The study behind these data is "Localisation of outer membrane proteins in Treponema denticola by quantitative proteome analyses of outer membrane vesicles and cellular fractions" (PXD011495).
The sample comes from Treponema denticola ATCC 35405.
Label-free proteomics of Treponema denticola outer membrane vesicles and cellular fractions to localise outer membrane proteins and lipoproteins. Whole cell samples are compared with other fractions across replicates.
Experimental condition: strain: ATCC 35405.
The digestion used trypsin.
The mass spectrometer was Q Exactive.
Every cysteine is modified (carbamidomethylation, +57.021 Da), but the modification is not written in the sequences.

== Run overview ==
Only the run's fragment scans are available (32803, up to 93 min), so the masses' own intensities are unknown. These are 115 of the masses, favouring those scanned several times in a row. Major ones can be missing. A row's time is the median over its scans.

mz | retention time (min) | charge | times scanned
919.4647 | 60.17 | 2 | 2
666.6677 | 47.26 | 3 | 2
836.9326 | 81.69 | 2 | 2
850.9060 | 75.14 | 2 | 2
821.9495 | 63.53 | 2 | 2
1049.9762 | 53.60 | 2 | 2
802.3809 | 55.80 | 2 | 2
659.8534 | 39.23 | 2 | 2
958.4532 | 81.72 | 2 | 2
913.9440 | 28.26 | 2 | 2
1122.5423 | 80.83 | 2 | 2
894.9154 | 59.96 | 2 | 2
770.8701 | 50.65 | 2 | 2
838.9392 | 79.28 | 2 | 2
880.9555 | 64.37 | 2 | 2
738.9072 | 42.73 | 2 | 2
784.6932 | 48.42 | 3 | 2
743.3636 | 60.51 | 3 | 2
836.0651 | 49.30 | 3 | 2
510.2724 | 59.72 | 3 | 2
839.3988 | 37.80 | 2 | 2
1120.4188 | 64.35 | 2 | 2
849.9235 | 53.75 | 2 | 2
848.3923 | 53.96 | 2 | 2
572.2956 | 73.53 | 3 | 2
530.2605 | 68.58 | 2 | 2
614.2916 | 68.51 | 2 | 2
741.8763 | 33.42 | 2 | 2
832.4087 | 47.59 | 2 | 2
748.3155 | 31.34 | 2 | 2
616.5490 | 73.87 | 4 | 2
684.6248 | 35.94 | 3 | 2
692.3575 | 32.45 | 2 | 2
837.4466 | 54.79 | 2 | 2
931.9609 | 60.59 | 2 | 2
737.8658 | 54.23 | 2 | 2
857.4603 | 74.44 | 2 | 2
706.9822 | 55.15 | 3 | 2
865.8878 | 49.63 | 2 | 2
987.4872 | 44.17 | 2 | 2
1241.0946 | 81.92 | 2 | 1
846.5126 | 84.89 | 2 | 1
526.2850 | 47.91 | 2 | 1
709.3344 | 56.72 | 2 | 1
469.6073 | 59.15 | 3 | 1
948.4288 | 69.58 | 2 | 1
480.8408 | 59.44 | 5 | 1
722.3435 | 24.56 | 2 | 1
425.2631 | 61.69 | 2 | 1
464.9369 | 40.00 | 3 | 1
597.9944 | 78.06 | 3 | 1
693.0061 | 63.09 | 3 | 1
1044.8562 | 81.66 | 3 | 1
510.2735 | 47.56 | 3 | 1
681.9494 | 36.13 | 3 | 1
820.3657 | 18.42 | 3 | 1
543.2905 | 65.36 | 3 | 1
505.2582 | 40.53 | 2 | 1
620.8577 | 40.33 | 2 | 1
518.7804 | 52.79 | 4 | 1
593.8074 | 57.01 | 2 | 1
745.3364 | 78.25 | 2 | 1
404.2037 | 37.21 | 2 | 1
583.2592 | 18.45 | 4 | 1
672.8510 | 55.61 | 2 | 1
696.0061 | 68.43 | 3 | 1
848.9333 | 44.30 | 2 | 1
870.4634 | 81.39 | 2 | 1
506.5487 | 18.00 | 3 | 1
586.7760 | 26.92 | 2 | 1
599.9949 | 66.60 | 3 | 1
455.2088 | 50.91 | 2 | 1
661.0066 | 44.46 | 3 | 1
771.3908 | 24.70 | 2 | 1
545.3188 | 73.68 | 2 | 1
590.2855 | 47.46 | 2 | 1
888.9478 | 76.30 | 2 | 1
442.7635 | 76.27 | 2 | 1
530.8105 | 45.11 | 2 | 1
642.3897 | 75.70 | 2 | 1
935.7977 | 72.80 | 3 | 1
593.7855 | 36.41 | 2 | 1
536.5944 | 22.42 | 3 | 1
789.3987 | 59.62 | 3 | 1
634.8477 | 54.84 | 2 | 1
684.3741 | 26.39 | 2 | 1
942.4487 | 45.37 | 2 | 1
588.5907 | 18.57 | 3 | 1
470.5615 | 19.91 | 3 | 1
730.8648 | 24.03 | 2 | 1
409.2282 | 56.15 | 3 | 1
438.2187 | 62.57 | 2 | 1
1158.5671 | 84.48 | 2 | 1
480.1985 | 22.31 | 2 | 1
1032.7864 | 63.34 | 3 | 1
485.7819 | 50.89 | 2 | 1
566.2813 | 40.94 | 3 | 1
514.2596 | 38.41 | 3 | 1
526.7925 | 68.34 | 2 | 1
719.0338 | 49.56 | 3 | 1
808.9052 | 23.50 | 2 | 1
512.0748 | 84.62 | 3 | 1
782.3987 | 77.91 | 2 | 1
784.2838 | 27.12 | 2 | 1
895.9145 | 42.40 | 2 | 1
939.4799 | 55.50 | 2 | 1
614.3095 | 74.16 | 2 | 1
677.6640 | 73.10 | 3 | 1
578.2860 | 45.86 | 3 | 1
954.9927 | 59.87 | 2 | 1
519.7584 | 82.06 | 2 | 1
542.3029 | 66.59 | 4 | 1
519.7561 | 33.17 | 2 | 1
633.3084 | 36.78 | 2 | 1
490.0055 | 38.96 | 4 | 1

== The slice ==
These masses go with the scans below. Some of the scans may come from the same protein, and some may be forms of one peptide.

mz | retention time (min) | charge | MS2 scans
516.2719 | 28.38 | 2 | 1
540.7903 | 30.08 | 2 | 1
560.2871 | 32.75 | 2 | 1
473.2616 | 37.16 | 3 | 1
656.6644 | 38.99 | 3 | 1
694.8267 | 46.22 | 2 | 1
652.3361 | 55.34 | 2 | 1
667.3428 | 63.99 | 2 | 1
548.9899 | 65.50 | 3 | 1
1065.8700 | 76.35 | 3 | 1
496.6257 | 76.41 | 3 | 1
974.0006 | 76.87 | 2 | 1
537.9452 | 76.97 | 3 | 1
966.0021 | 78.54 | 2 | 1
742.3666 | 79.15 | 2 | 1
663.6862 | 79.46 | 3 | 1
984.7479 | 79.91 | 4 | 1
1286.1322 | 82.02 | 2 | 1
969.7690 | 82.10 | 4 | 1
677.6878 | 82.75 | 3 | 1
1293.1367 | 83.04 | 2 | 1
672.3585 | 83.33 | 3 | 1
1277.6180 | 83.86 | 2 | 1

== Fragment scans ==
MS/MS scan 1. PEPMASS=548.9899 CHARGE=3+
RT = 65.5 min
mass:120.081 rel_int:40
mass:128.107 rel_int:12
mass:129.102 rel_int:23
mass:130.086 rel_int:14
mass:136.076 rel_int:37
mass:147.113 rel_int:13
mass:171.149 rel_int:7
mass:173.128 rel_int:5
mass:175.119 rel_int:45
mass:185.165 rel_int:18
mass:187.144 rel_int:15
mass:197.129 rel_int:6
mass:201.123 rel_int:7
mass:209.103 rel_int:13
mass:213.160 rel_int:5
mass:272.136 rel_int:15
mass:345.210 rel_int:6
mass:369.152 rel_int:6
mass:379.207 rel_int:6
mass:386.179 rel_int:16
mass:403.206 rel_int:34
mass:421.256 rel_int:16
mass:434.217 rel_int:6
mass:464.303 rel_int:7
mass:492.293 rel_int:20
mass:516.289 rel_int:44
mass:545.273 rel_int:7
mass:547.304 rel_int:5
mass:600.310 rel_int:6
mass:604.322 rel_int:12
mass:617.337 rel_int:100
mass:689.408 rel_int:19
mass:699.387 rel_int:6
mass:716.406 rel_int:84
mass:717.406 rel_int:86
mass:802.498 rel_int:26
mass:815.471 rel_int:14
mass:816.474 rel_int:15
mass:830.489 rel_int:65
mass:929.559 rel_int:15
Peak annotations:
ion	m/z
y1	175.119
y3	403.206
y4	516.289
y5	617.337
y6	716.406
y7	815.471
b4	421.256
b5	492.293
b8	717.406
b9	830.489
b10	929.559
y2-NH3	272.136
y3-NH3	386.179
y5-NH3	600.310
b8-H2O	699.387
a8	689.408
a9	802.498
internal VT-CO	173.128
internal LV-CO	185.165
internal VT	201.123
internal HA	209.103
internal LV	213.160
internal GIHA	379.207
Proposed peptides:
1. IGIHAGPALVVTLNNR, 99%
Protein: Adenylate/guanylate cyclase catalytic domain protein (TDE_0205, Q73R86)

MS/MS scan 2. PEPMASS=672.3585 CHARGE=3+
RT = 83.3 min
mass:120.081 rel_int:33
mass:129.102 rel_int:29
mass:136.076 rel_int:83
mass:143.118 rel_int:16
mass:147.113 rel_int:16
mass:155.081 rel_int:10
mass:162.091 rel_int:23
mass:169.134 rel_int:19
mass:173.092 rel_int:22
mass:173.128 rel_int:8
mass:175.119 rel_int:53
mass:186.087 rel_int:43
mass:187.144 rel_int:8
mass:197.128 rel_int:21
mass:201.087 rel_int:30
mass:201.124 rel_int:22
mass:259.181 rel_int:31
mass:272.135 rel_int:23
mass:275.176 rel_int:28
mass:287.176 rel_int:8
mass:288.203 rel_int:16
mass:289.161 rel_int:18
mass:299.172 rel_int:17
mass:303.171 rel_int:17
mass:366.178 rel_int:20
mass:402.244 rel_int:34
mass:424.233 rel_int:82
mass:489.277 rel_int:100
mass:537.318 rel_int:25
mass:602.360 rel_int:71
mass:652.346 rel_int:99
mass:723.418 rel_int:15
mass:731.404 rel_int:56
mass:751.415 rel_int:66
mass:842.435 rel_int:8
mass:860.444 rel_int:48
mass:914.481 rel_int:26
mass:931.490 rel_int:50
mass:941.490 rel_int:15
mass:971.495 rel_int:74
Peak annotations:
ion	m/z
y1	175.119
y2	289.161
y3	402.244
y4	489.277
y5	602.360
y6	731.404
y7	860.444
y8	931.490
b2	287.176
b3	424.233
b4	537.318
b5	652.346
b6	751.415
b7	914.481
b8	971.495
y2-NH3	272.135
y7-H2O	842.435
a2	259.181
a6	723.418
internal AE-CO	173.092
internal LS-CO	173.128
internal AE	201.087
internal LS	201.124
internal HID	366.178
immonium F	120.081
immonium Y	136.076
Proposed peptides:
1. (+26.02)-LFHIDVYGLAEELSLNR, 85%
Protein: Adenylate/guanylate cyclase catalytic domain protein (TDE_0205, Q73R86)

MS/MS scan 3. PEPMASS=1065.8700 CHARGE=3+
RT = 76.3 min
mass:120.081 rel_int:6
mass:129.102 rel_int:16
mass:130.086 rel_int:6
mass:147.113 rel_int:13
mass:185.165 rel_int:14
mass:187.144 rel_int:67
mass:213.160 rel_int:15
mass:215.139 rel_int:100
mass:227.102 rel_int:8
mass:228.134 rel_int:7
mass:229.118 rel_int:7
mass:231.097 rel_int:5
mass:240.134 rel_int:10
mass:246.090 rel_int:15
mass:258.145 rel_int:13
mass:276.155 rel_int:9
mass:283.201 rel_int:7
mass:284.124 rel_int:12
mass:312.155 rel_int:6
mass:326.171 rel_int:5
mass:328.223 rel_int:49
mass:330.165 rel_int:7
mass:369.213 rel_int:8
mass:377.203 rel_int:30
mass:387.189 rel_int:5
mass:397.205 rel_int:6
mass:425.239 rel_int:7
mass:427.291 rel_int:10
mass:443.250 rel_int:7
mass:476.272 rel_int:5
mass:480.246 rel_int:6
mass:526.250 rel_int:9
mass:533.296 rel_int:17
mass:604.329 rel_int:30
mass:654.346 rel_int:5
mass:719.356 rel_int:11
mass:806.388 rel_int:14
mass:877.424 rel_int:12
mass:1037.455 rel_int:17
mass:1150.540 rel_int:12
Peak annotations:
ion	m/z
y1	147.113
y2	276.155
b2	246.090
b7	877.424
y1-H2O	129.102
y1-NH3	130.086
y2-H2O	258.145
y3-H2O	387.189
Proposed peptides:
1. MNLNLQYNQNQEEADKIAASLSALQEEK at M+3, 50%
Protein: Adenylate/guanylate cyclase catalytic domain protein (TDE_0205, Q73R86), if the peptide is right

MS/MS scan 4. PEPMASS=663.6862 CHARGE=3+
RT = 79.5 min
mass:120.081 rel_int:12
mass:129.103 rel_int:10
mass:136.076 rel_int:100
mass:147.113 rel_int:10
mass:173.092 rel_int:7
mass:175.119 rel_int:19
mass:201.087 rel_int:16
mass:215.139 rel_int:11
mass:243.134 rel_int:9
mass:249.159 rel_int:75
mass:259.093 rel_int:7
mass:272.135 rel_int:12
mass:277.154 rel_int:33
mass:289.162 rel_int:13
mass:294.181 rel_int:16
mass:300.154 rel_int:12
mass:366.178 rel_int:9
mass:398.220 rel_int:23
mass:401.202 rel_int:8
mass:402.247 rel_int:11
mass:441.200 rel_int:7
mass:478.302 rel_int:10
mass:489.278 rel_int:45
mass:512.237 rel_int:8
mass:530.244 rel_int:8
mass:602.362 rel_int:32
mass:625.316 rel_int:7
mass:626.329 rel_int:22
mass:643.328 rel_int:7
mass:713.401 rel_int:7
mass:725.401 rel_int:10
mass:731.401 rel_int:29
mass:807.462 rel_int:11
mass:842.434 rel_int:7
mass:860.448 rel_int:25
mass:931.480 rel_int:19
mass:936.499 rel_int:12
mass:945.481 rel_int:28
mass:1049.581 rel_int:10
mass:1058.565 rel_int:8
Against scan 2, the neutral mass is about 26.02 Da lighter. The peaks in common include that scan's y1, y2, y3, y4, y5, y6, y7 and y8. Moved by the same mass: scan 2's b3 to 398.220, b5 to 626.329, b6 to 725.401, b8 to 945.481.
Peak annotations:
ion	m/z
y1	175.119
y2	289.162
y3	402.247
y4	489.278
y5	602.362
y6	731.401
y7	860.448
y8	931.480
b3	398.220
b5	626.329
b6	725.401
b8	945.481
b9	1058.565
y2-NH3	272.135
y6-H2O	713.401
y7-H2O	842.434
internal AE-CO	173.092
internal AE	201.087
internal EL-CO	215.139
internal EL	243.134
internal EE	259.093
internal HID	366.178
immonium F	120.081
immonium Y	136.076
Proposed peptides:
1. LFHIDVYGLAEELSLNR, 99%
Protein: Adenylate/guanylate cyclase catalytic domain protein (TDE_0205, Q73R86)

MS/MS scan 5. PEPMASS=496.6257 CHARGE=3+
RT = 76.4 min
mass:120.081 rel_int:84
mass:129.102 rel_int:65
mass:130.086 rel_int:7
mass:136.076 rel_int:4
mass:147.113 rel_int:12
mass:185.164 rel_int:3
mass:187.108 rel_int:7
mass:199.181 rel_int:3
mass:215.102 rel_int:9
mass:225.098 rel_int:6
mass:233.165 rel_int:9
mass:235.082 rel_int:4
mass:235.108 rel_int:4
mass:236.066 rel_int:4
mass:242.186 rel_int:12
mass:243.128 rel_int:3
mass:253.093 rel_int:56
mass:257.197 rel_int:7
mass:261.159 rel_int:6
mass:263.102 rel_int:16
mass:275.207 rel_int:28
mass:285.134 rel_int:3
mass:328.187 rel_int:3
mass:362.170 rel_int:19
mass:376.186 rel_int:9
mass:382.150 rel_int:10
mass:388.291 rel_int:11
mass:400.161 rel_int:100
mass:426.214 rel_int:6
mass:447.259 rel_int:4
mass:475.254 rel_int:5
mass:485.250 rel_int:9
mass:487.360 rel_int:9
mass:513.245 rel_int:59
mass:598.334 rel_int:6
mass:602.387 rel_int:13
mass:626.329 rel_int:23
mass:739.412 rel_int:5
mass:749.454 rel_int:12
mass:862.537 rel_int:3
Peak annotations:
ion	m/z
y1	147.113
y2	275.207
y3	388.291
y4	487.360
y5	602.387
y6	749.454
y7	862.537
b2	253.093
b3	400.161
b4	513.245
b5	626.329
b6	739.412
y1-H2O	129.102
y1-NH3	130.086
y2-H2O	257.197
b2-H2O	235.082
b3-H2O	382.150
b10-H2O 2+	598.334
a2	225.098
a4	485.250
internal DV-CO	187.108
internal DV	215.102
internal FI-CO	233.165
internal FD-CO	235.108
internal IK	242.186
internal FI	261.159
internal FD	263.102
internal HF	285.134
internal DVI	328.187
internal FDV	362.170
internal LFD	376.186
internal LFDV	475.254
immonium F	120.081
Proposed peptides:
1. DHFIILFDVIKK, 99%
Protein: Adenylate/guanylate cyclase catalytic domain protein (TDE_0205, Q73R86)

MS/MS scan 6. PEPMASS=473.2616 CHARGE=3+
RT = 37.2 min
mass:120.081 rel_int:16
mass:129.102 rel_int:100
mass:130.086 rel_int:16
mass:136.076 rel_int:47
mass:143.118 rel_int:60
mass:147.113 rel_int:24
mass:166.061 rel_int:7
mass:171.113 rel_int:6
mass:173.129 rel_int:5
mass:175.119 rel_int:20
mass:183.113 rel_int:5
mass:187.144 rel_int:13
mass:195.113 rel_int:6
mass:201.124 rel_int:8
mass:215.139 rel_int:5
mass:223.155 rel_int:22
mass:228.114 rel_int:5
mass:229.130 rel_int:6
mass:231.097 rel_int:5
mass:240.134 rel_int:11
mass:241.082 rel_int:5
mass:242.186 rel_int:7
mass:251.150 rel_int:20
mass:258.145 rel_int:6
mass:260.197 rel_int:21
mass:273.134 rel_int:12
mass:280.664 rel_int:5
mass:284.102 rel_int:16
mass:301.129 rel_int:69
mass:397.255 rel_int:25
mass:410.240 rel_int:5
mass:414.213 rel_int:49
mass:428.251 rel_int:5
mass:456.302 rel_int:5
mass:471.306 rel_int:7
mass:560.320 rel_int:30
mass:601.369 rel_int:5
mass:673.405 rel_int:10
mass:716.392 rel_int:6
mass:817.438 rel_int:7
Peak annotations:
ion	m/z
y1	147.113
y2	260.197
y3	397.255
y4	560.320
y4 2+	280.664
y5	673.405
b2	171.113
b4	428.251
y1-H2O	129.102
y1-NH3	130.086
y2-H2O	242.186
b4-H2O	410.240
a2	143.118
internal IYH	414.213
immonium Y	136.076
Proposed peptides:
1. GIKEESTIYHIK, 99%
Protein: Adenylate/guanylate cyclase catalytic domain protein (TDE_0205, Q73R86)

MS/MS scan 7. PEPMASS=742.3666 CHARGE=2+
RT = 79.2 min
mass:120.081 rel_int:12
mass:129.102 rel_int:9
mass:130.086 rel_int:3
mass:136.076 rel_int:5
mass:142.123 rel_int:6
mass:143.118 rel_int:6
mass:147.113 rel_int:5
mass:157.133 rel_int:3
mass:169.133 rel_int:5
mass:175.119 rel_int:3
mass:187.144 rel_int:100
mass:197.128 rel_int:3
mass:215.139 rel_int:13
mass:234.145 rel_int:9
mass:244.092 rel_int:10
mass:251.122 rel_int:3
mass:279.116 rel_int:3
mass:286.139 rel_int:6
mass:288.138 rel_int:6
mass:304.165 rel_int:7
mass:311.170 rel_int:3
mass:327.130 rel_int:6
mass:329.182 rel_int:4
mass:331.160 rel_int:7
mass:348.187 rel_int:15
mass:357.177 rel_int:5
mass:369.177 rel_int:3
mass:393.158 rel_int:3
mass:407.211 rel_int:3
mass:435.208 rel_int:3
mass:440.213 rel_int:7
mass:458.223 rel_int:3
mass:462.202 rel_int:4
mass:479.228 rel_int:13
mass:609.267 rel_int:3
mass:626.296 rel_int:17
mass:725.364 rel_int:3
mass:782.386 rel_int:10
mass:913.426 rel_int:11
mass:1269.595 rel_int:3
Peak annotations:
ion	m/z
y1	147.113
y2	234.145
y3	348.187
y4	479.228
y5	626.296
y6	725.364
y7	782.386
y8	913.426
y12	1269.595
b2	215.139
b5	458.223
y1-H2O	129.102
y1-NH3	130.086
y3-NH3	331.160
y4-NH3	462.202
y5-NH3	609.267
b2-H2O	197.128
b4-H2O	369.177
b5-H2O	440.213
a2	187.144
internal GDA	244.092
internal FM-CO	251.122
internal FM	279.116
internal IGD	286.139
internal MGV	288.138
internal GVF	304.165
internal IGDA	357.177
internal FMN	393.158
internal MGVF	435.208
immonium F	120.081
Proposed peptides:
1. TIGDAIMGVFMNSK, 99%
Protein: Adenylate/guanylate cyclase catalytic domain protein (TDE_0205, Q73R86)

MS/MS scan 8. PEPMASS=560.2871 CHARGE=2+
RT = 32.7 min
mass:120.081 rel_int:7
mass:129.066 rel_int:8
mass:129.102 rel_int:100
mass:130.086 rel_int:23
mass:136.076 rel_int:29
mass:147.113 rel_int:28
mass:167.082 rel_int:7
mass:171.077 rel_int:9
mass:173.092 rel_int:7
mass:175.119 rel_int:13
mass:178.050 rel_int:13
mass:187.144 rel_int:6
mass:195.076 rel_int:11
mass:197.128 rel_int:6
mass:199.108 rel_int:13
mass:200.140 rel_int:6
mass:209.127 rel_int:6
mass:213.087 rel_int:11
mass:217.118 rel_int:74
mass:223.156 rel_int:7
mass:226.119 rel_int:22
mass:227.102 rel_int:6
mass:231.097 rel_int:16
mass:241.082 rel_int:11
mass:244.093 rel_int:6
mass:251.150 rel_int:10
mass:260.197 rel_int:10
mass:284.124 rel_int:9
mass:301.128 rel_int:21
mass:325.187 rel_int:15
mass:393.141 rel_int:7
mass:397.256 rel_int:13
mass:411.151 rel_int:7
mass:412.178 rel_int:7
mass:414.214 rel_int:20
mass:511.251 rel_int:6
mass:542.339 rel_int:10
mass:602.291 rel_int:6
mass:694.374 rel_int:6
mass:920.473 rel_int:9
Compared with scan 6, the neutral mass is about 298.20 Da lighter. Recurring here: scan 6's y1, y2 and y3.
Peak annotations:
ion	m/z
y1	147.113
y2	260.197
y3	397.256
y1-H2O	129.102
y1-NH3	130.086
b2-H2O	241.082
a2	231.097
internal IYH	414.214
immonium Y	136.076
Proposed peptides:
1. EESTIYHIK, 75%
Protein: Adenylate/guanylate cyclase catalytic domain protein (TDE_0205, Q73R86), if the peptide is right

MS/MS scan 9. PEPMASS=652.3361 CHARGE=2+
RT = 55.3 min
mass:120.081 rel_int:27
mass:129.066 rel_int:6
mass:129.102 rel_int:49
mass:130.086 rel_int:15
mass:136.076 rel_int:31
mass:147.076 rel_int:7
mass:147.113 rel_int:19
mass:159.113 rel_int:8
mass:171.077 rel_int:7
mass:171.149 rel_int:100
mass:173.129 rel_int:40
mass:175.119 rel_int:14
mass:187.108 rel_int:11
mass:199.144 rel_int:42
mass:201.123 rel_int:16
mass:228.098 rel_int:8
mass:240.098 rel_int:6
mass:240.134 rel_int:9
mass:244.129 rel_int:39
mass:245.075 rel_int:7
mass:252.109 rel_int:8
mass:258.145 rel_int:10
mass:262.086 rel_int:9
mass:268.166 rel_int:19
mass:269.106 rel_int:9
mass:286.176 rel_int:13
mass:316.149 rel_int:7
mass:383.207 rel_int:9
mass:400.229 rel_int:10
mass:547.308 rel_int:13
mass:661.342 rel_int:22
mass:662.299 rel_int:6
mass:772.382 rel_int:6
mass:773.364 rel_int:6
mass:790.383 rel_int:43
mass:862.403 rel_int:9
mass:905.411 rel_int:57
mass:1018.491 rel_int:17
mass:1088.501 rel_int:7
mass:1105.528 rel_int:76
Peak annotations: none made
Proposed peptides: unknown

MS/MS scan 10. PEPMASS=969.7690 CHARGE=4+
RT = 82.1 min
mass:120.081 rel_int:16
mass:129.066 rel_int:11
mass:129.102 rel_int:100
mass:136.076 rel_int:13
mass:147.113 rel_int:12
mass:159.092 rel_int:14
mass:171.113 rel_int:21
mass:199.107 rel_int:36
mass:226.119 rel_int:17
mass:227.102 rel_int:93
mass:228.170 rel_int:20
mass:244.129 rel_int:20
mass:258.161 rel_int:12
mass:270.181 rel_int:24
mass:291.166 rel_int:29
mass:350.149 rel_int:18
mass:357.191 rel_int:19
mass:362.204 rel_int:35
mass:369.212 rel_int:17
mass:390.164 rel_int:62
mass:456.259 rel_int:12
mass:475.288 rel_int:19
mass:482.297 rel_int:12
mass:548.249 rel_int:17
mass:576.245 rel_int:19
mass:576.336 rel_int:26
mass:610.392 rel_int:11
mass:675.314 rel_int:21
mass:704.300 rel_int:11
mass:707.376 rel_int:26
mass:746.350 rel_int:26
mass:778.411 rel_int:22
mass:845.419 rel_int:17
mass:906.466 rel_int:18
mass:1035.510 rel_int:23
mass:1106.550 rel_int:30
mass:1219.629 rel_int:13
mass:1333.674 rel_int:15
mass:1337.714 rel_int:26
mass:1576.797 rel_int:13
Peak annotations:
ion	m/z
y1	147.113
y3	291.166
y4	362.204
y5	475.288
y6	576.336
y7	707.376
y8	778.411
y9	906.466
y10	1035.510
y11	1106.550
y12	1219.629
y13	1333.674
y15	1576.797
y26 2+	1337.714
b2	129.066
b3	226.119
b6	704.300
y1-H2O	129.102
internal VA	171.113
internal PE-CO	199.107
internal PE	227.102
internal VK	228.170
internal DK	244.129
internal VAV	270.181
internal YW	350.149
internal WVA	357.191
internal PGTI	369.212
internal PEY	390.164
internal WVAV	456.259
internal PGTII	482.297
internal PEYW	576.245
internal PEYWV	675.314
internal PEYWVA	746.350
immonium F	120.081
immonium Y	136.076
immonium W	159.092
Proposed peptides:
1. GAPEYWVAVVKPGTIIFELAGVDKNLAEQAMTLAGSK at M+2, 90%
Protein: Large ribosomal subunit protein uL16 (rplP, Q73PM5)

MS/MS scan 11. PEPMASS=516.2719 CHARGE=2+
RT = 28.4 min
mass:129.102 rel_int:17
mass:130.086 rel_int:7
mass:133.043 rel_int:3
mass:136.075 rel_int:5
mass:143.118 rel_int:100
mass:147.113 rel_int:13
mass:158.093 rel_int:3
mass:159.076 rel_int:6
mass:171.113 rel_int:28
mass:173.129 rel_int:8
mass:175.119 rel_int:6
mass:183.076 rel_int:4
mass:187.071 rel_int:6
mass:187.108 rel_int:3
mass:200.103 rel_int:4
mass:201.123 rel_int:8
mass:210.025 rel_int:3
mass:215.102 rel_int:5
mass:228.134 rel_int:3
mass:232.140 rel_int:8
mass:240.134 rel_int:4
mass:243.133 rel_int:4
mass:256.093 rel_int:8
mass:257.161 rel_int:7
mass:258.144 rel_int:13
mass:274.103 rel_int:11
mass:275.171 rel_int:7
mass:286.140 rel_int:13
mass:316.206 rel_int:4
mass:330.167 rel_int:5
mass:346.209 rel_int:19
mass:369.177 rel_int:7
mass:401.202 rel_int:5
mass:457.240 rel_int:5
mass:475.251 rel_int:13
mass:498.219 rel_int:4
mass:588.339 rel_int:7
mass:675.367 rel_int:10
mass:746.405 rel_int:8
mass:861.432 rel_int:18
Peak annotations:
ion	m/z
y1	147.113
y2	275.171
y3	346.209
y4	475.251
y5	588.339
y6	675.367
y7	746.405
y8	861.432
b2	171.113
b3	286.140
y1-H2O	129.102
y1-NH3	130.086
y2-H2O	257.161
y4-H2O	457.240
a2	143.118
a3	258.144
internal AS	159.076
internal SI-CO	173.129
internal DA	187.071
internal VD-CO	187.108
internal AQ	200.103
internal SI	201.123
internal VD	215.102
internal IE	243.133
internal DAS-H2O	256.093
internal DAS	274.103
internal SIE	330.167
internal ASIE	401.202
Proposed peptides:
1. AVDASIEAQK, 99%
Protein: Adenylate/guanylate cyclase catalytic domain protein (TDE_0205, Q73R86)

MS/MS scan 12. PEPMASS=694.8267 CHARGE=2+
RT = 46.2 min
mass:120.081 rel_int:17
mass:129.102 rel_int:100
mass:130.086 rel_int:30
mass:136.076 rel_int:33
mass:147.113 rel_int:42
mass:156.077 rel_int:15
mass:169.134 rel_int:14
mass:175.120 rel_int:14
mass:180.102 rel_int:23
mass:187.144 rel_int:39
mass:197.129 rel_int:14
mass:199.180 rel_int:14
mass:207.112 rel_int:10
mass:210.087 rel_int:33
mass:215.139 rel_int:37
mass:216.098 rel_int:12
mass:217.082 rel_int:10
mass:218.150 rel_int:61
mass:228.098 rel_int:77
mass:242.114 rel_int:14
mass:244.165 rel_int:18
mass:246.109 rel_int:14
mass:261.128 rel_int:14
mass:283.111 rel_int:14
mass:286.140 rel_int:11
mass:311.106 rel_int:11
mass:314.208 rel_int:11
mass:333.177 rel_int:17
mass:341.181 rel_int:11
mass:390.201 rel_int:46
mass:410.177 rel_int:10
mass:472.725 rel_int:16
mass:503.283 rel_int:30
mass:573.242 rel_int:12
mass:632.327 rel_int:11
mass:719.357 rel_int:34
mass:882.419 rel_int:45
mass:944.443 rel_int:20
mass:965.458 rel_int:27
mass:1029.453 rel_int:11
Peak annotations:
ion	m/z
y1	147.113
y2	218.150
y3	333.177
y4	390.201
y5	503.283
y6	632.327
y7	719.357
y8	882.419
y9	1029.453
b3	246.109
y1-H2O	129.102
y1-NH3	130.086
y9-CH4SO	965.458
b3-H2O	228.098
b4-H2O	341.181
internal TL-CO	187.144
internal TL-H2O	197.129
internal TL	215.139
internal SE	217.082
internal LM(+15.99)	261.128
internal M(+15.99)Y-CO	283.111
internal LGD	286.140
internal M(+15.99)Y	311.106
immonium Y	136.076
Proposed peptides:
1. GSTLM(+15.99)YSELGDAK at M+1, 99%
Protein: Adenylate/guanylate cyclase catalytic domain protein (TDE_0205, Q73R86)

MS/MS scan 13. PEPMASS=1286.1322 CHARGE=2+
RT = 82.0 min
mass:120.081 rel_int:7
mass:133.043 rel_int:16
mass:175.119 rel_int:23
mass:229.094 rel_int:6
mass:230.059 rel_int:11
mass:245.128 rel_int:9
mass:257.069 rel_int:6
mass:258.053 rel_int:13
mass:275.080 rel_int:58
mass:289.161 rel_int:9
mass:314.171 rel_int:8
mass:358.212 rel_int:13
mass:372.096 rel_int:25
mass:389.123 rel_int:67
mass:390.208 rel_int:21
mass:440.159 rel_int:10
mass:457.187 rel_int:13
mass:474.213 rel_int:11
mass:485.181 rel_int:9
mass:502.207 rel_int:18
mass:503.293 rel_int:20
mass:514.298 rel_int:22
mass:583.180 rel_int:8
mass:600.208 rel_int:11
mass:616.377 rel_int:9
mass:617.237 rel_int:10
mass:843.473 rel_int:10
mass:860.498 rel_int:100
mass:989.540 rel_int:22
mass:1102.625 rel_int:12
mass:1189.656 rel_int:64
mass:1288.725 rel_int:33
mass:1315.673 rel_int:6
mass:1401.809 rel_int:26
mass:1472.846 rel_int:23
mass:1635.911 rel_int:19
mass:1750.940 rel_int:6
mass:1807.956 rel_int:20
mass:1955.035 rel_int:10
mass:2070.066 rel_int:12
Peak annotations:
ion	m/z
y1	175.119
y2	289.161
y3	390.208
y4	503.293
y5	616.377
y7	860.498
y8	989.540
y9	1102.625
y10	1189.656
y11	1288.725
y12	1401.809
y13	1472.846
y14	1635.911
y15	1750.940
y16	1807.956
y17	1955.035
y18	2070.066
b2	275.080
b3	389.123
b4	502.207
b5	617.237
y7-NH3	843.473
b2-H2O	257.069
b2-NH3	258.053
b3-NH3	372.096
b4-NH3	485.181
b5-NH3	600.208
a1	133.043
a4	474.213
internal NN	229.094
internal PF	245.128
internal PFL	358.212
immonium F	120.081
Proposed peptides:
1. CNNIDFGDYALVSLEPFLLTNR, 99%
Protein: Large ribosomal subunit protein uL16 (rplP, Q73PM5)

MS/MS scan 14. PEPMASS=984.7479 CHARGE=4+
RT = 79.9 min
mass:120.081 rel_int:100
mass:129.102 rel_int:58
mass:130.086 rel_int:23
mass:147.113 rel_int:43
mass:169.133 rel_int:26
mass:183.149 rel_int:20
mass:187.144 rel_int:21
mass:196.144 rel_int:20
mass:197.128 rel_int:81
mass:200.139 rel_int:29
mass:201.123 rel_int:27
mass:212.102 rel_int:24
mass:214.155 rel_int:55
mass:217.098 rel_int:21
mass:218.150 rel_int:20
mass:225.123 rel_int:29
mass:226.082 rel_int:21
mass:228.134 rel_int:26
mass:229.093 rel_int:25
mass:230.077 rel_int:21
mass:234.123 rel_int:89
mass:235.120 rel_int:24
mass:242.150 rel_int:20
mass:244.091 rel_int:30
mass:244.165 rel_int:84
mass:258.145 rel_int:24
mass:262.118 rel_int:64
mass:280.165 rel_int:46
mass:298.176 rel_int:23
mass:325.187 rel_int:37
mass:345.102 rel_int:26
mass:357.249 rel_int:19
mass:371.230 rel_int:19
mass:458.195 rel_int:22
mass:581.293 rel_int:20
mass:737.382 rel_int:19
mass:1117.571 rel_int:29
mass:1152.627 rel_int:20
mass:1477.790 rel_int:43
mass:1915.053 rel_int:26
Peak annotations:
ion	m/z
y1	147.113
y2	218.150
y6	737.382
y10	1152.627
y13	1477.790
y17	1915.053
b2	262.118
y1-H2O	129.102
y1-NH3	130.086
y2-H2O	200.139
y2-NH3	201.123
a2	234.123
internal PNI	325.187
internal DDN	345.102
internal LKE	371.230
immonium F	120.081
Proposed peptides:
1. NFNN(+0.98)TLDDNIEVFFSIHPNILPLDSSLKENYLAK, 20%
2. NFN(+0.98)NTLDDNIEVFFSIHPNILPLDSSLKENYLAK, 20%
3. NFNNTLDDN(+0.98)IEVFFSIHPNILPLDSSLKENYLAK, 15%
Protein: Adenylate/guanylate cyclase catalytic domain protein (TDE_0205, Q73R86), if the peptide is right

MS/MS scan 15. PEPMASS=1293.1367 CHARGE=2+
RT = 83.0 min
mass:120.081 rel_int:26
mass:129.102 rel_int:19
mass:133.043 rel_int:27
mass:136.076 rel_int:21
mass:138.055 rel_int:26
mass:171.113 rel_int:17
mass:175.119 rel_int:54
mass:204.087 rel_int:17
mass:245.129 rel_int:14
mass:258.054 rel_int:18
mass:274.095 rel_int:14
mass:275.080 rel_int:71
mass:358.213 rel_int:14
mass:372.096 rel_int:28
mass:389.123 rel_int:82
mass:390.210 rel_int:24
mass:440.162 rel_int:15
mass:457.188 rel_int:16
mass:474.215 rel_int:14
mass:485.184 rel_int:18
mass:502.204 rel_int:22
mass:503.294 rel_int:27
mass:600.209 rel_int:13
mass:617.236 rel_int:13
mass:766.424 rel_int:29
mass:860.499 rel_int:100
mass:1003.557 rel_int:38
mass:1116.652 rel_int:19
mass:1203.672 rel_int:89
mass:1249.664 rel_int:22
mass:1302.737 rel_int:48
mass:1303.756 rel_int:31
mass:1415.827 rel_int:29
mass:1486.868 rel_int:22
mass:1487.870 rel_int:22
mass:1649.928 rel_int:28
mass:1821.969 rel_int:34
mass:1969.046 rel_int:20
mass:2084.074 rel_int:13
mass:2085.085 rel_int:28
Against scan 13, the neutral mass is about 14.01 Da heavier. Shared peaks include that scan's b2, b3, b4, b5, y1, y3, y4 and y7. Moved by the same mass: scan 13's y8 to 1003.557, y9 to 1116.652, y10 to 1203.672, y11 to 1302.737, y12 to 1415.827.
Peak annotations:
ion	m/z
y1	175.119
y3	390.210
y4	503.294
y7	860.499
y8	1003.557
y9	1116.652
y10	1203.672
y11	1302.737
y12	1415.827
y13	1486.868
y14	1649.928
y16	1821.969
y17	1969.046
y18	2084.074
b2	275.080
b3	389.123
b4	502.204
b5	617.236
b2-NH3	258.054
b3-NH3	372.096
b4-NH3	485.184
b5-NH3	600.209
a1	133.043
a4	474.215
internal PF	245.129
internal PFL	358.213
immonium F	120.081
immonium Y	136.076
y13 isotope	1487.870
y18 isotope	2085.085
Proposed peptides:
1. CNNIDFGDYALVSLE(+14.02)PFLLTNR, 90%
Protein: Large ribosomal subunit protein uL16 (rplP, Q73PM5)

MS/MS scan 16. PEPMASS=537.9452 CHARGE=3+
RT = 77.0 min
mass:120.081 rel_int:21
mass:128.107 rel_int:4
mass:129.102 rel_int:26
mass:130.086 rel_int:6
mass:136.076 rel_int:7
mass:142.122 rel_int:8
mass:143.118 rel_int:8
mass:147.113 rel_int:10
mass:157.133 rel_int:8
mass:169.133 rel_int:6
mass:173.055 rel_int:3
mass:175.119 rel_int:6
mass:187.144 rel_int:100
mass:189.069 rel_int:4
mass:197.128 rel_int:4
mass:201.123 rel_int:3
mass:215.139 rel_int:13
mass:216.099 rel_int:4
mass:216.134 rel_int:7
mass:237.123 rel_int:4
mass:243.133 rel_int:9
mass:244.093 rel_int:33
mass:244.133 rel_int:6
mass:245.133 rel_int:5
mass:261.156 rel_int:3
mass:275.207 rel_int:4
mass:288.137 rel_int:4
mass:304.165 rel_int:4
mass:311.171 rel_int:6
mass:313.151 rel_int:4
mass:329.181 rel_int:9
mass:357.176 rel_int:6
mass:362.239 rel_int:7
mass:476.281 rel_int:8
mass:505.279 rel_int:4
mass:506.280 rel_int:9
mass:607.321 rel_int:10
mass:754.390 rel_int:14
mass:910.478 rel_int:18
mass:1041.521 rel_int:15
Relative to scan 7, this peptide measures about 128.10 Da heavier. Recurring here: that scan's b2 and y1. Moved by the same mass: scan 7's y2 to 362.239 (y3 here), y3 to 476.281 (y4 here), y4 to 607.321 (y5 here), y5 to 754.390 (y6 here), y7 to 910.478 (y8 here).
Peak annotations:
ion	m/z
y1	147.113
y2	275.207
y3	362.239
y4	476.281
y5	607.321
y5 2+	304.165
y6	754.390
y8	910.478
y9	1041.521
b2	215.139
y1-H2O	129.102
y1-NH3	130.086
b2-H2O	197.128
a2	187.144
internal GD	173.055
internal MG	189.069
internal SK	216.134
internal GDA	244.093
internal IM	245.133
internal MGV	288.137
internal IGDA	357.176
immonium F	120.081
Proposed peptides:
1. TIGDAIMGVFMNSKK, 99%
Protein: Adenylate/guanylate cyclase catalytic domain protein (TDE_0205, Q73R86)

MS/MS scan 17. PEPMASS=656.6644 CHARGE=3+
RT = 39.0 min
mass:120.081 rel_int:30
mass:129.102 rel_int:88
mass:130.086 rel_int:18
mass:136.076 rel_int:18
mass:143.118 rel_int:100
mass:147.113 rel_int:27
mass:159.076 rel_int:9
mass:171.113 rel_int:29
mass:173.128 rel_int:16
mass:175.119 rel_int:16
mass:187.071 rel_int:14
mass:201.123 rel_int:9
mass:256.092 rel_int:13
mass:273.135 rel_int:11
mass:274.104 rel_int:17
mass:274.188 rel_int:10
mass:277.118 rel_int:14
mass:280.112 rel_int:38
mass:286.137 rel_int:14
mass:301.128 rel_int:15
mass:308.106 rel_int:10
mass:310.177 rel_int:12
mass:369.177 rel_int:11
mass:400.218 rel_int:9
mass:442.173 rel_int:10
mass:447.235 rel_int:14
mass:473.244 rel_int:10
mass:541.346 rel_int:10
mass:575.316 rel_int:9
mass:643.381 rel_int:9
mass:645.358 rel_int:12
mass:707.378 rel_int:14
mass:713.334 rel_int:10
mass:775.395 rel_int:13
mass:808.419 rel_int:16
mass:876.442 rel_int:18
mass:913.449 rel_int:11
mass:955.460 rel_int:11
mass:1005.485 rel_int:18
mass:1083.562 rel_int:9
Against scan 11, this peptide measures about 936.44 Da heavier. The peaks in common include scan 11's b2, b3 and y1.
Peak annotations:
ion	m/z
y1	147.113
y2	310.177
y3	447.235
y5	713.334
y7	955.460
y8	1083.562
b2	171.113
b3	286.137
y1-H2O	129.102
y1-NH3	130.086
y6-H2O	808.419
a2	143.118
internal DAS-H2O	256.092
internal DAS	274.104
immonium Y	136.076
Proposed peptides:
1. AVDASIEAQKELHEHYK, 99%
Protein: Adenylate/guanylate cyclase catalytic domain protein (TDE_0205, Q73R86)

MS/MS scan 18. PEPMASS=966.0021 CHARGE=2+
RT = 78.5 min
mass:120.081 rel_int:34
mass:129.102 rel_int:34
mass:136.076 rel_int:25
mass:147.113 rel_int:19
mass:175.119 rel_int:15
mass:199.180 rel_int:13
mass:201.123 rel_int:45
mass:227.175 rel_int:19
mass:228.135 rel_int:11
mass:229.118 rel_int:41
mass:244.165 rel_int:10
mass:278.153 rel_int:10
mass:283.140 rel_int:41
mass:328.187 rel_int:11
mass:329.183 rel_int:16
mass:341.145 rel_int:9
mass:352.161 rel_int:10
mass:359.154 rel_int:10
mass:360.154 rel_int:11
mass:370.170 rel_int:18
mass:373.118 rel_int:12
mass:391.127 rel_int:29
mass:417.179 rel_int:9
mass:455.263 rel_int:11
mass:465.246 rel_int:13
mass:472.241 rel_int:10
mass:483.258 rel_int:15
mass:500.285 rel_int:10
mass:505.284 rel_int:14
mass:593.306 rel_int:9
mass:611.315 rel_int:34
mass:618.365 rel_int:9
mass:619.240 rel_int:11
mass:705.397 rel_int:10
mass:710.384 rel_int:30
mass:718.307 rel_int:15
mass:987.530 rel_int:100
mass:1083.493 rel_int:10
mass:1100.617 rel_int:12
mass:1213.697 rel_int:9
Peak annotations:
ion	m/z
y1	147.113
y2	278.153
y4	505.284
y5	618.365
y6	705.397
y9	987.530
y10	1100.617
y11	1213.697
b2	229.118
b4	417.179
b6	619.240
b7	718.307
y1-H2O	129.102
a2	201.123
internal LI-CO	199.180
internal LI	227.175
internal QV	228.135
internal PGQ	283.140
internal DVL	328.187
internal QSL	329.183
internal GSDV	359.154
internal PGQS	370.170
internal MGSD	391.127
internal PGQSL	483.258
internal PGQSLQ	611.315
Proposed peptides:
1. DLMGSDVLIPGQSLQVMK, 99%
Protein: Adenylate/guanylate cyclase catalytic domain protein (TDE_0205, Q73R86)

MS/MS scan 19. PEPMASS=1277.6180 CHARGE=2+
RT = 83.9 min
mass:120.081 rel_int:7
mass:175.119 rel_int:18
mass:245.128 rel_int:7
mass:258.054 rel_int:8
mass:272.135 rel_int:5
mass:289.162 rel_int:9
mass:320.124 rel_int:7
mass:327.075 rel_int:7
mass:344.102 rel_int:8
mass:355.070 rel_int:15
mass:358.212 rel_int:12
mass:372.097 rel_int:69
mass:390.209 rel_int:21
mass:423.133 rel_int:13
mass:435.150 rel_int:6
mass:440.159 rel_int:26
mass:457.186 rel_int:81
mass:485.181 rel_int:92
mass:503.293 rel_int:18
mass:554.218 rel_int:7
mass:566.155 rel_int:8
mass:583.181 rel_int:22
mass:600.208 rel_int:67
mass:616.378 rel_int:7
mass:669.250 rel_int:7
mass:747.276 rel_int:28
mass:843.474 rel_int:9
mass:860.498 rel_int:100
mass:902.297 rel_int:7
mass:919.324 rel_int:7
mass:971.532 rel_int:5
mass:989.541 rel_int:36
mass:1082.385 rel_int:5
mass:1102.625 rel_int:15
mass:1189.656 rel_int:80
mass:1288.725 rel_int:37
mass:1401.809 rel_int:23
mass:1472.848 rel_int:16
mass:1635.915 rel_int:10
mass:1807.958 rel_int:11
Relative to scan 13, this peptide measures about 17.03 Da lighter. Recurring here: scan 13's y8, y9, y10, y11, y12, y13, y14 and y16. Moved by the same mass: that scan's b2 to 258.054, b3 to 372.097, b4 to 485.181, b5 to 600.208.
Peak annotations:
ion	m/z
y1	175.119
y2	289.162
y3	390.209
y4	503.293
y5	616.378
y7	860.498
y8	989.541
y9	1102.625
y10	1189.656
y11	1288.725
y12	1401.809
y13	1472.848
y14	1635.915
y16	1807.958
b2	258.054
b3	372.097
b4	485.181
b5	600.208
b6	747.276
b8	919.324
b9	1082.385
y2-NH3	272.135
y7-NH3	843.474
y8-H2O	971.532
b3-NH3	355.070
b5-NH3	583.181
b8-NH3	902.297
a3	344.102
a4	457.186
internal PF	245.128
internal DFG	320.124
internal PFL	358.212
internal DFGD	435.150
immonium F	120.081
Proposed peptides:
1. CN(-17.03)NIDFGDYALVSLEPFLLTNR, 50%
2. CNN(-17.03)IDFGDYALVSLEPFLLTNR, 25%
These differ only in where the modification sits.
Protein: Large ribosomal subunit protein uL16 (rplP, Q73PM5), if the peptide is right

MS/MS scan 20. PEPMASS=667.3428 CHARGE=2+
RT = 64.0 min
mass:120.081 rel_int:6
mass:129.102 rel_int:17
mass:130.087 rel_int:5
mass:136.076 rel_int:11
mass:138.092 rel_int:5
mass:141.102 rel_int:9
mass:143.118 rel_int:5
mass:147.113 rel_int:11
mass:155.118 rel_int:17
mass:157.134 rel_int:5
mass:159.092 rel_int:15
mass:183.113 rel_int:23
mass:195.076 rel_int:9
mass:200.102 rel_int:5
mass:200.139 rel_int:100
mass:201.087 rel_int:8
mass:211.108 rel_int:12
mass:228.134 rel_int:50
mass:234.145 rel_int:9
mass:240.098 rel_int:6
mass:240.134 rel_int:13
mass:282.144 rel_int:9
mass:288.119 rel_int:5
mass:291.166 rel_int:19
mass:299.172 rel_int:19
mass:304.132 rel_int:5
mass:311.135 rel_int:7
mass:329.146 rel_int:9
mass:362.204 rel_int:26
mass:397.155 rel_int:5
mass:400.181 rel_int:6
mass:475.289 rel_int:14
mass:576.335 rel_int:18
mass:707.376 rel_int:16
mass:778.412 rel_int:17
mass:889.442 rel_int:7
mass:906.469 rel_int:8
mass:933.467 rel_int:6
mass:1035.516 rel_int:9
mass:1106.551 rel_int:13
Peak annotations:
ion	m/z
y1	147.113
y2	234.145
y3	291.166
y4	362.204
y5	475.289
y6	576.335
y7	707.376
y8	778.412
y9	906.469
y10	1035.516
y11	1106.551
b2	228.134
b3	299.172
y1-H2O	129.102
y1-NH3	130.087
y9-NH3	889.442
b2-NH3	211.108
b3-NH3	282.144
a2	200.139
internal QA	200.102
internal AE	201.087
internal AMT	304.132
internal AEQ-H2O	311.135
internal AEQ	329.146
internal AEQA	400.181
Proposed peptides:
1. NLAEQAMTLAGSK, 99%
Protein: Large ribosomal subunit protein uL16 (rplP, Q73PM5)

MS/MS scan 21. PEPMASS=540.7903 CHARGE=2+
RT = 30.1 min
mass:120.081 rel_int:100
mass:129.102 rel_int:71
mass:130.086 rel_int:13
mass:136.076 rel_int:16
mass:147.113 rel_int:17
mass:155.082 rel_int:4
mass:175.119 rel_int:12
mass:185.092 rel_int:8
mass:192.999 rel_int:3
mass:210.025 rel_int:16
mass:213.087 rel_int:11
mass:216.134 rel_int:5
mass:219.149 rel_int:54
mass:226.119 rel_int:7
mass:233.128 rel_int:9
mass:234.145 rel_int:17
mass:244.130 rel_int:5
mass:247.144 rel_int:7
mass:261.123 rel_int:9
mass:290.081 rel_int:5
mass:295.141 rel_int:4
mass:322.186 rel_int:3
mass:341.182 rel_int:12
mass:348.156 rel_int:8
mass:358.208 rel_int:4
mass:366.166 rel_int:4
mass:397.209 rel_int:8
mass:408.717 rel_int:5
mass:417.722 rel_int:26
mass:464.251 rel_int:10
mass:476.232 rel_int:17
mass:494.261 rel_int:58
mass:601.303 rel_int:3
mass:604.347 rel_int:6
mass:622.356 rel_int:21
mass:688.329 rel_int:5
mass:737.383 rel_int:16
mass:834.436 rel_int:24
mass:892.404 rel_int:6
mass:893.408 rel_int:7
Peak annotations:
ion	m/z
y1	147.113
y2	234.145
y3	397.209
y4	494.261
y5	622.356
y6	737.383
y7	834.436
y7 2+	417.722
b2	247.144
y1-H2O	129.102
y1-NH3	130.086
y2-H2O	216.134
y5-H2O	604.347
y7-H2O 2+	408.717
a2	219.149
internal PD-CO	185.092
internal PD	213.087
internal PY-CO	233.128
internal DK	244.130
internal PY	261.123
internal PDK	341.182
internal PYS	348.156
internal PDKPY	601.303
internal PDKPYS	688.329
immonium F	120.081
immonium Y	136.076
Proposed peptides:
1. VFPDKPYSK, 99%
Protein: Large ribosomal subunit protein uL16 (rplP, Q73PM5)

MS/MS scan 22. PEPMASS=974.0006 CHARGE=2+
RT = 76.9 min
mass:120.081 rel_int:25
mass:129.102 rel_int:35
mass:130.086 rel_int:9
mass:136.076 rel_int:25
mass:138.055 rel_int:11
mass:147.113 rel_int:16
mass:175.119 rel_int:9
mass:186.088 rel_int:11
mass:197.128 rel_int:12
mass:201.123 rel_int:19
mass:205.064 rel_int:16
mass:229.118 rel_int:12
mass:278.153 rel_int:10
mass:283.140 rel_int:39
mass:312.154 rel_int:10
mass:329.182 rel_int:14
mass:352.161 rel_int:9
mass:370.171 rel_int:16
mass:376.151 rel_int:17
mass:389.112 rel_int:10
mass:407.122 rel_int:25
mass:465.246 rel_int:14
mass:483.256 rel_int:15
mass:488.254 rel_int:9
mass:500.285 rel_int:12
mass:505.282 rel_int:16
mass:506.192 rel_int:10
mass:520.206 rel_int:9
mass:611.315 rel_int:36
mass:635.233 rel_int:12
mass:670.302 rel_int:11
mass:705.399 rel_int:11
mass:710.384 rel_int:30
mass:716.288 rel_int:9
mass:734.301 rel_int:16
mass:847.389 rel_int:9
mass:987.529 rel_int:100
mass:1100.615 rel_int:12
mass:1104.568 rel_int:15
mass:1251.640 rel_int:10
Compared with scan 18, the neutral mass is about 16.00 Da heavier. Shared peaks include scan 18's b2, y1, y2, y4, y6, y9 and y10. Shifted by that mass: scan 18's b6 to 635.233, b7 to 734.301.
Peak annotations:
ion	m/z
y1	147.113
y2	278.153
y4	505.282
y6	705.399
y9	987.529
y10	1100.615
b2	229.118
b3	376.151
b5	520.206
b6	635.233
b7	734.301
b8	847.389
y1-H2O	129.102
y1-NH3	130.086
y4-NH3	488.254
b3-CH4SO	312.154
b7-CH4SO	670.302
b7-H2O	716.288
a2	201.123
internal GQ	186.088
internal M(+15.99)G	205.064
internal PGQ	283.140
internal QSL	329.182
internal PGQS	370.171
internal M(+15.99)GSD	407.122
internal PGQSL	483.256
internal PGQSLQ	611.315
Proposed peptides:
1. DLM(+15.99)GSDVLIPGQSLQVMK, 99%
Protein: Adenylate/guanylate cyclase catalytic domain protein (TDE_0205, Q73R86)

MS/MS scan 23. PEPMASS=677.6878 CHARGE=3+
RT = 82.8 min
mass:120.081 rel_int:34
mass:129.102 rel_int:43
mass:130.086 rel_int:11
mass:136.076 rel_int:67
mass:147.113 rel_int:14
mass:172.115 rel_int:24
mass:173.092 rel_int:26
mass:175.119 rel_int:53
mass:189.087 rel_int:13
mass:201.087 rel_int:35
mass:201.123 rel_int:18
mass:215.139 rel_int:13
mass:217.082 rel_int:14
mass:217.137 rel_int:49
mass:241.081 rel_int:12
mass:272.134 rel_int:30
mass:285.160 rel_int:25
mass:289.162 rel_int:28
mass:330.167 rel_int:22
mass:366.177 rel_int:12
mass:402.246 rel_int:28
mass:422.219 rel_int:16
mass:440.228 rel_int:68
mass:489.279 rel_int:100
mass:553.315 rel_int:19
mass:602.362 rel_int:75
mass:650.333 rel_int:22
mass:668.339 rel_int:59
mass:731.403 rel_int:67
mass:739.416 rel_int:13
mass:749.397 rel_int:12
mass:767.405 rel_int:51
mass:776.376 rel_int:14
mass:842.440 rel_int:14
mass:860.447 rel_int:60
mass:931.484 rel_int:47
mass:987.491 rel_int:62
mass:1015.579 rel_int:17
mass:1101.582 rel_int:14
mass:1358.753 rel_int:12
Compared with scan 4, the neutral mass is about 42.00 Da heavier. The peaks in common include scan 4's y1, y2, y3, y4, y5, y6, y7 and y8. Shifted by that mass: that scan's b3 to 440.228, b5 to 668.339, b6 to 767.405, b8 to 987.491.
Peak annotations:
ion	m/z
y1	175.119
y2	289.162
y3	402.246
y4	489.279
y5	602.362
y6	731.403
y7	860.447
y8	931.484
y10	1101.582
b3	440.228
b4	553.315
b5	668.339
b6	767.405
b8	987.491
y2-NH3	272.134
y7-H2O	842.440
b2-H2O	285.160
b3-H2O	422.219
b5-H2O	650.333
b6-H2O	749.397
a6	739.416
internal AE-CO	173.092
internal AE	201.087
internal LS	201.123
internal ELS	330.167
internal HID	366.177
immonium F	120.081
immonium Y	136.076
Proposed peptides:
1. (+42.01)-LFHIDVYGLAEELSLNR, 85%
Protein: Adenylate/guanylate cyclase catalytic domain protein (TDE_0205, Q73R86)

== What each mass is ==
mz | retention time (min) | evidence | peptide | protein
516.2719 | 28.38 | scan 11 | AVDASIEAQK | Adenylate/guanylate cyclase catalytic domain protein (Q73R86)
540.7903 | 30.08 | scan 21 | VFPDKPYSK | rplP
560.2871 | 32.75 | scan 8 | EESTIYHIK (uncertain) | Adenylate/guanylate cyclase catalytic domain protein (Q73R86), if the peptide is right
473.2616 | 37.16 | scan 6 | GIKEESTIYHIK | Adenylate/guanylate cyclase catalytic domain protein (Q73R86)
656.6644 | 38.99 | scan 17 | AVDASIEAQKELHEHYK | Adenylate/guanylate cyclase catalytic domain protein (Q73R86)
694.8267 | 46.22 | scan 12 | GSTLM(+15.99)YSELGDAK at M+1 | Adenylate/guanylate cyclase catalytic domain protein (Q73R86)
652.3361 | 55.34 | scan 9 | not assigned | -
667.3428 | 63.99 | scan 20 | NLAEQAMTLAGSK | rplP
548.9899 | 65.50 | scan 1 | IGIHAGPALVVTLNNR | Adenylate/guanylate cyclase catalytic domain protein (Q73R86)
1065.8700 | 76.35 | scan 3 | MNLNLQYNQNQEEADKIAASLSALQEEK at M+3 (only a guess) | Adenylate/guanylate cyclase catalytic domain protein (Q73R86), if the peptide is right
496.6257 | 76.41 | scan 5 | DHFIILFDVIKK | Adenylate/guanylate cyclase catalytic domain protein (Q73R86)
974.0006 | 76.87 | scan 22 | DLM(+15.99)GSDVLIPGQSLQVMK | Adenylate/guanylate cyclase catalytic domain protein (Q73R86)
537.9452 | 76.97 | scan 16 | TIGDAIMGVFMNSKK | Adenylate/guanylate cyclase catalytic domain protein (Q73R86)
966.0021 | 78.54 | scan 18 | DLMGSDVLIPGQSLQVMK | Adenylate/guanylate cyclase catalytic domain protein (Q73R86)
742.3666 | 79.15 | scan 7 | TIGDAIMGVFMNSK | Adenylate/guanylate cyclase catalytic domain protein (Q73R86)
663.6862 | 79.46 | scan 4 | LFHIDVYGLAEELSLNR | Adenylate/guanylate cyclase catalytic domain protein (Q73R86)
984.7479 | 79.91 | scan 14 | NFNN(+0.98)TLDDNIEVFFSIHPNILPLDSSLKENYLAK (only a guess) | Adenylate/guanylate cyclase catalytic domain protein (Q73R86), if the peptide is right
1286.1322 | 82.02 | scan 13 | CNNIDFGDYALVSLEPFLLTNR | rplP
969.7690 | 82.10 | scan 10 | GAPEYWVAVVKPGTIIFELAGVDKNLAEQAMTLAGSK at M+2 | rplP
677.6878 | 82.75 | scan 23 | (+42.01)-LFHIDVYGLAEELSLNR | Adenylate/guanylate cyclase catalytic domain protein (Q73R86)
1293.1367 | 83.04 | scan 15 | CNNIDFGDYALVSLE(+14.02)PFLLTNR | rplP
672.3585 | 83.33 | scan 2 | (+26.02)-LFHIDVYGLAEELSLNR | Adenylate/guanylate cyclase catalytic domain protein (Q73R86)
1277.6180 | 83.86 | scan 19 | CN(-17.03)NIDFGDYALVSLEPFLLTNR (uncertain) | rplP, if the peptide is right

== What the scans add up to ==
- Scans 1, 2, 4, 5, 6, 7, 11, 12, 16, 17, 18, 22 and 23: 10 peptides of Adenylate/guanylate cyclase catalytic domain protein (TDE_0205, Q73R86). These scans cover residues 29-45, 162-179, 189-201, 208-219, 227-258, 270-285 and 340-351 of its 354 residues. Scans 3, 8 and 14 may belong here too.
- Scans 10, 13, 15, 20 and 21: 4 peptides of Large ribosomal subunit protein uL16 (rplP, Q73PM5). These scans cover residues 25-46, 69-77 and 89-125 of its 139 residues. Scan 19 may belong here too.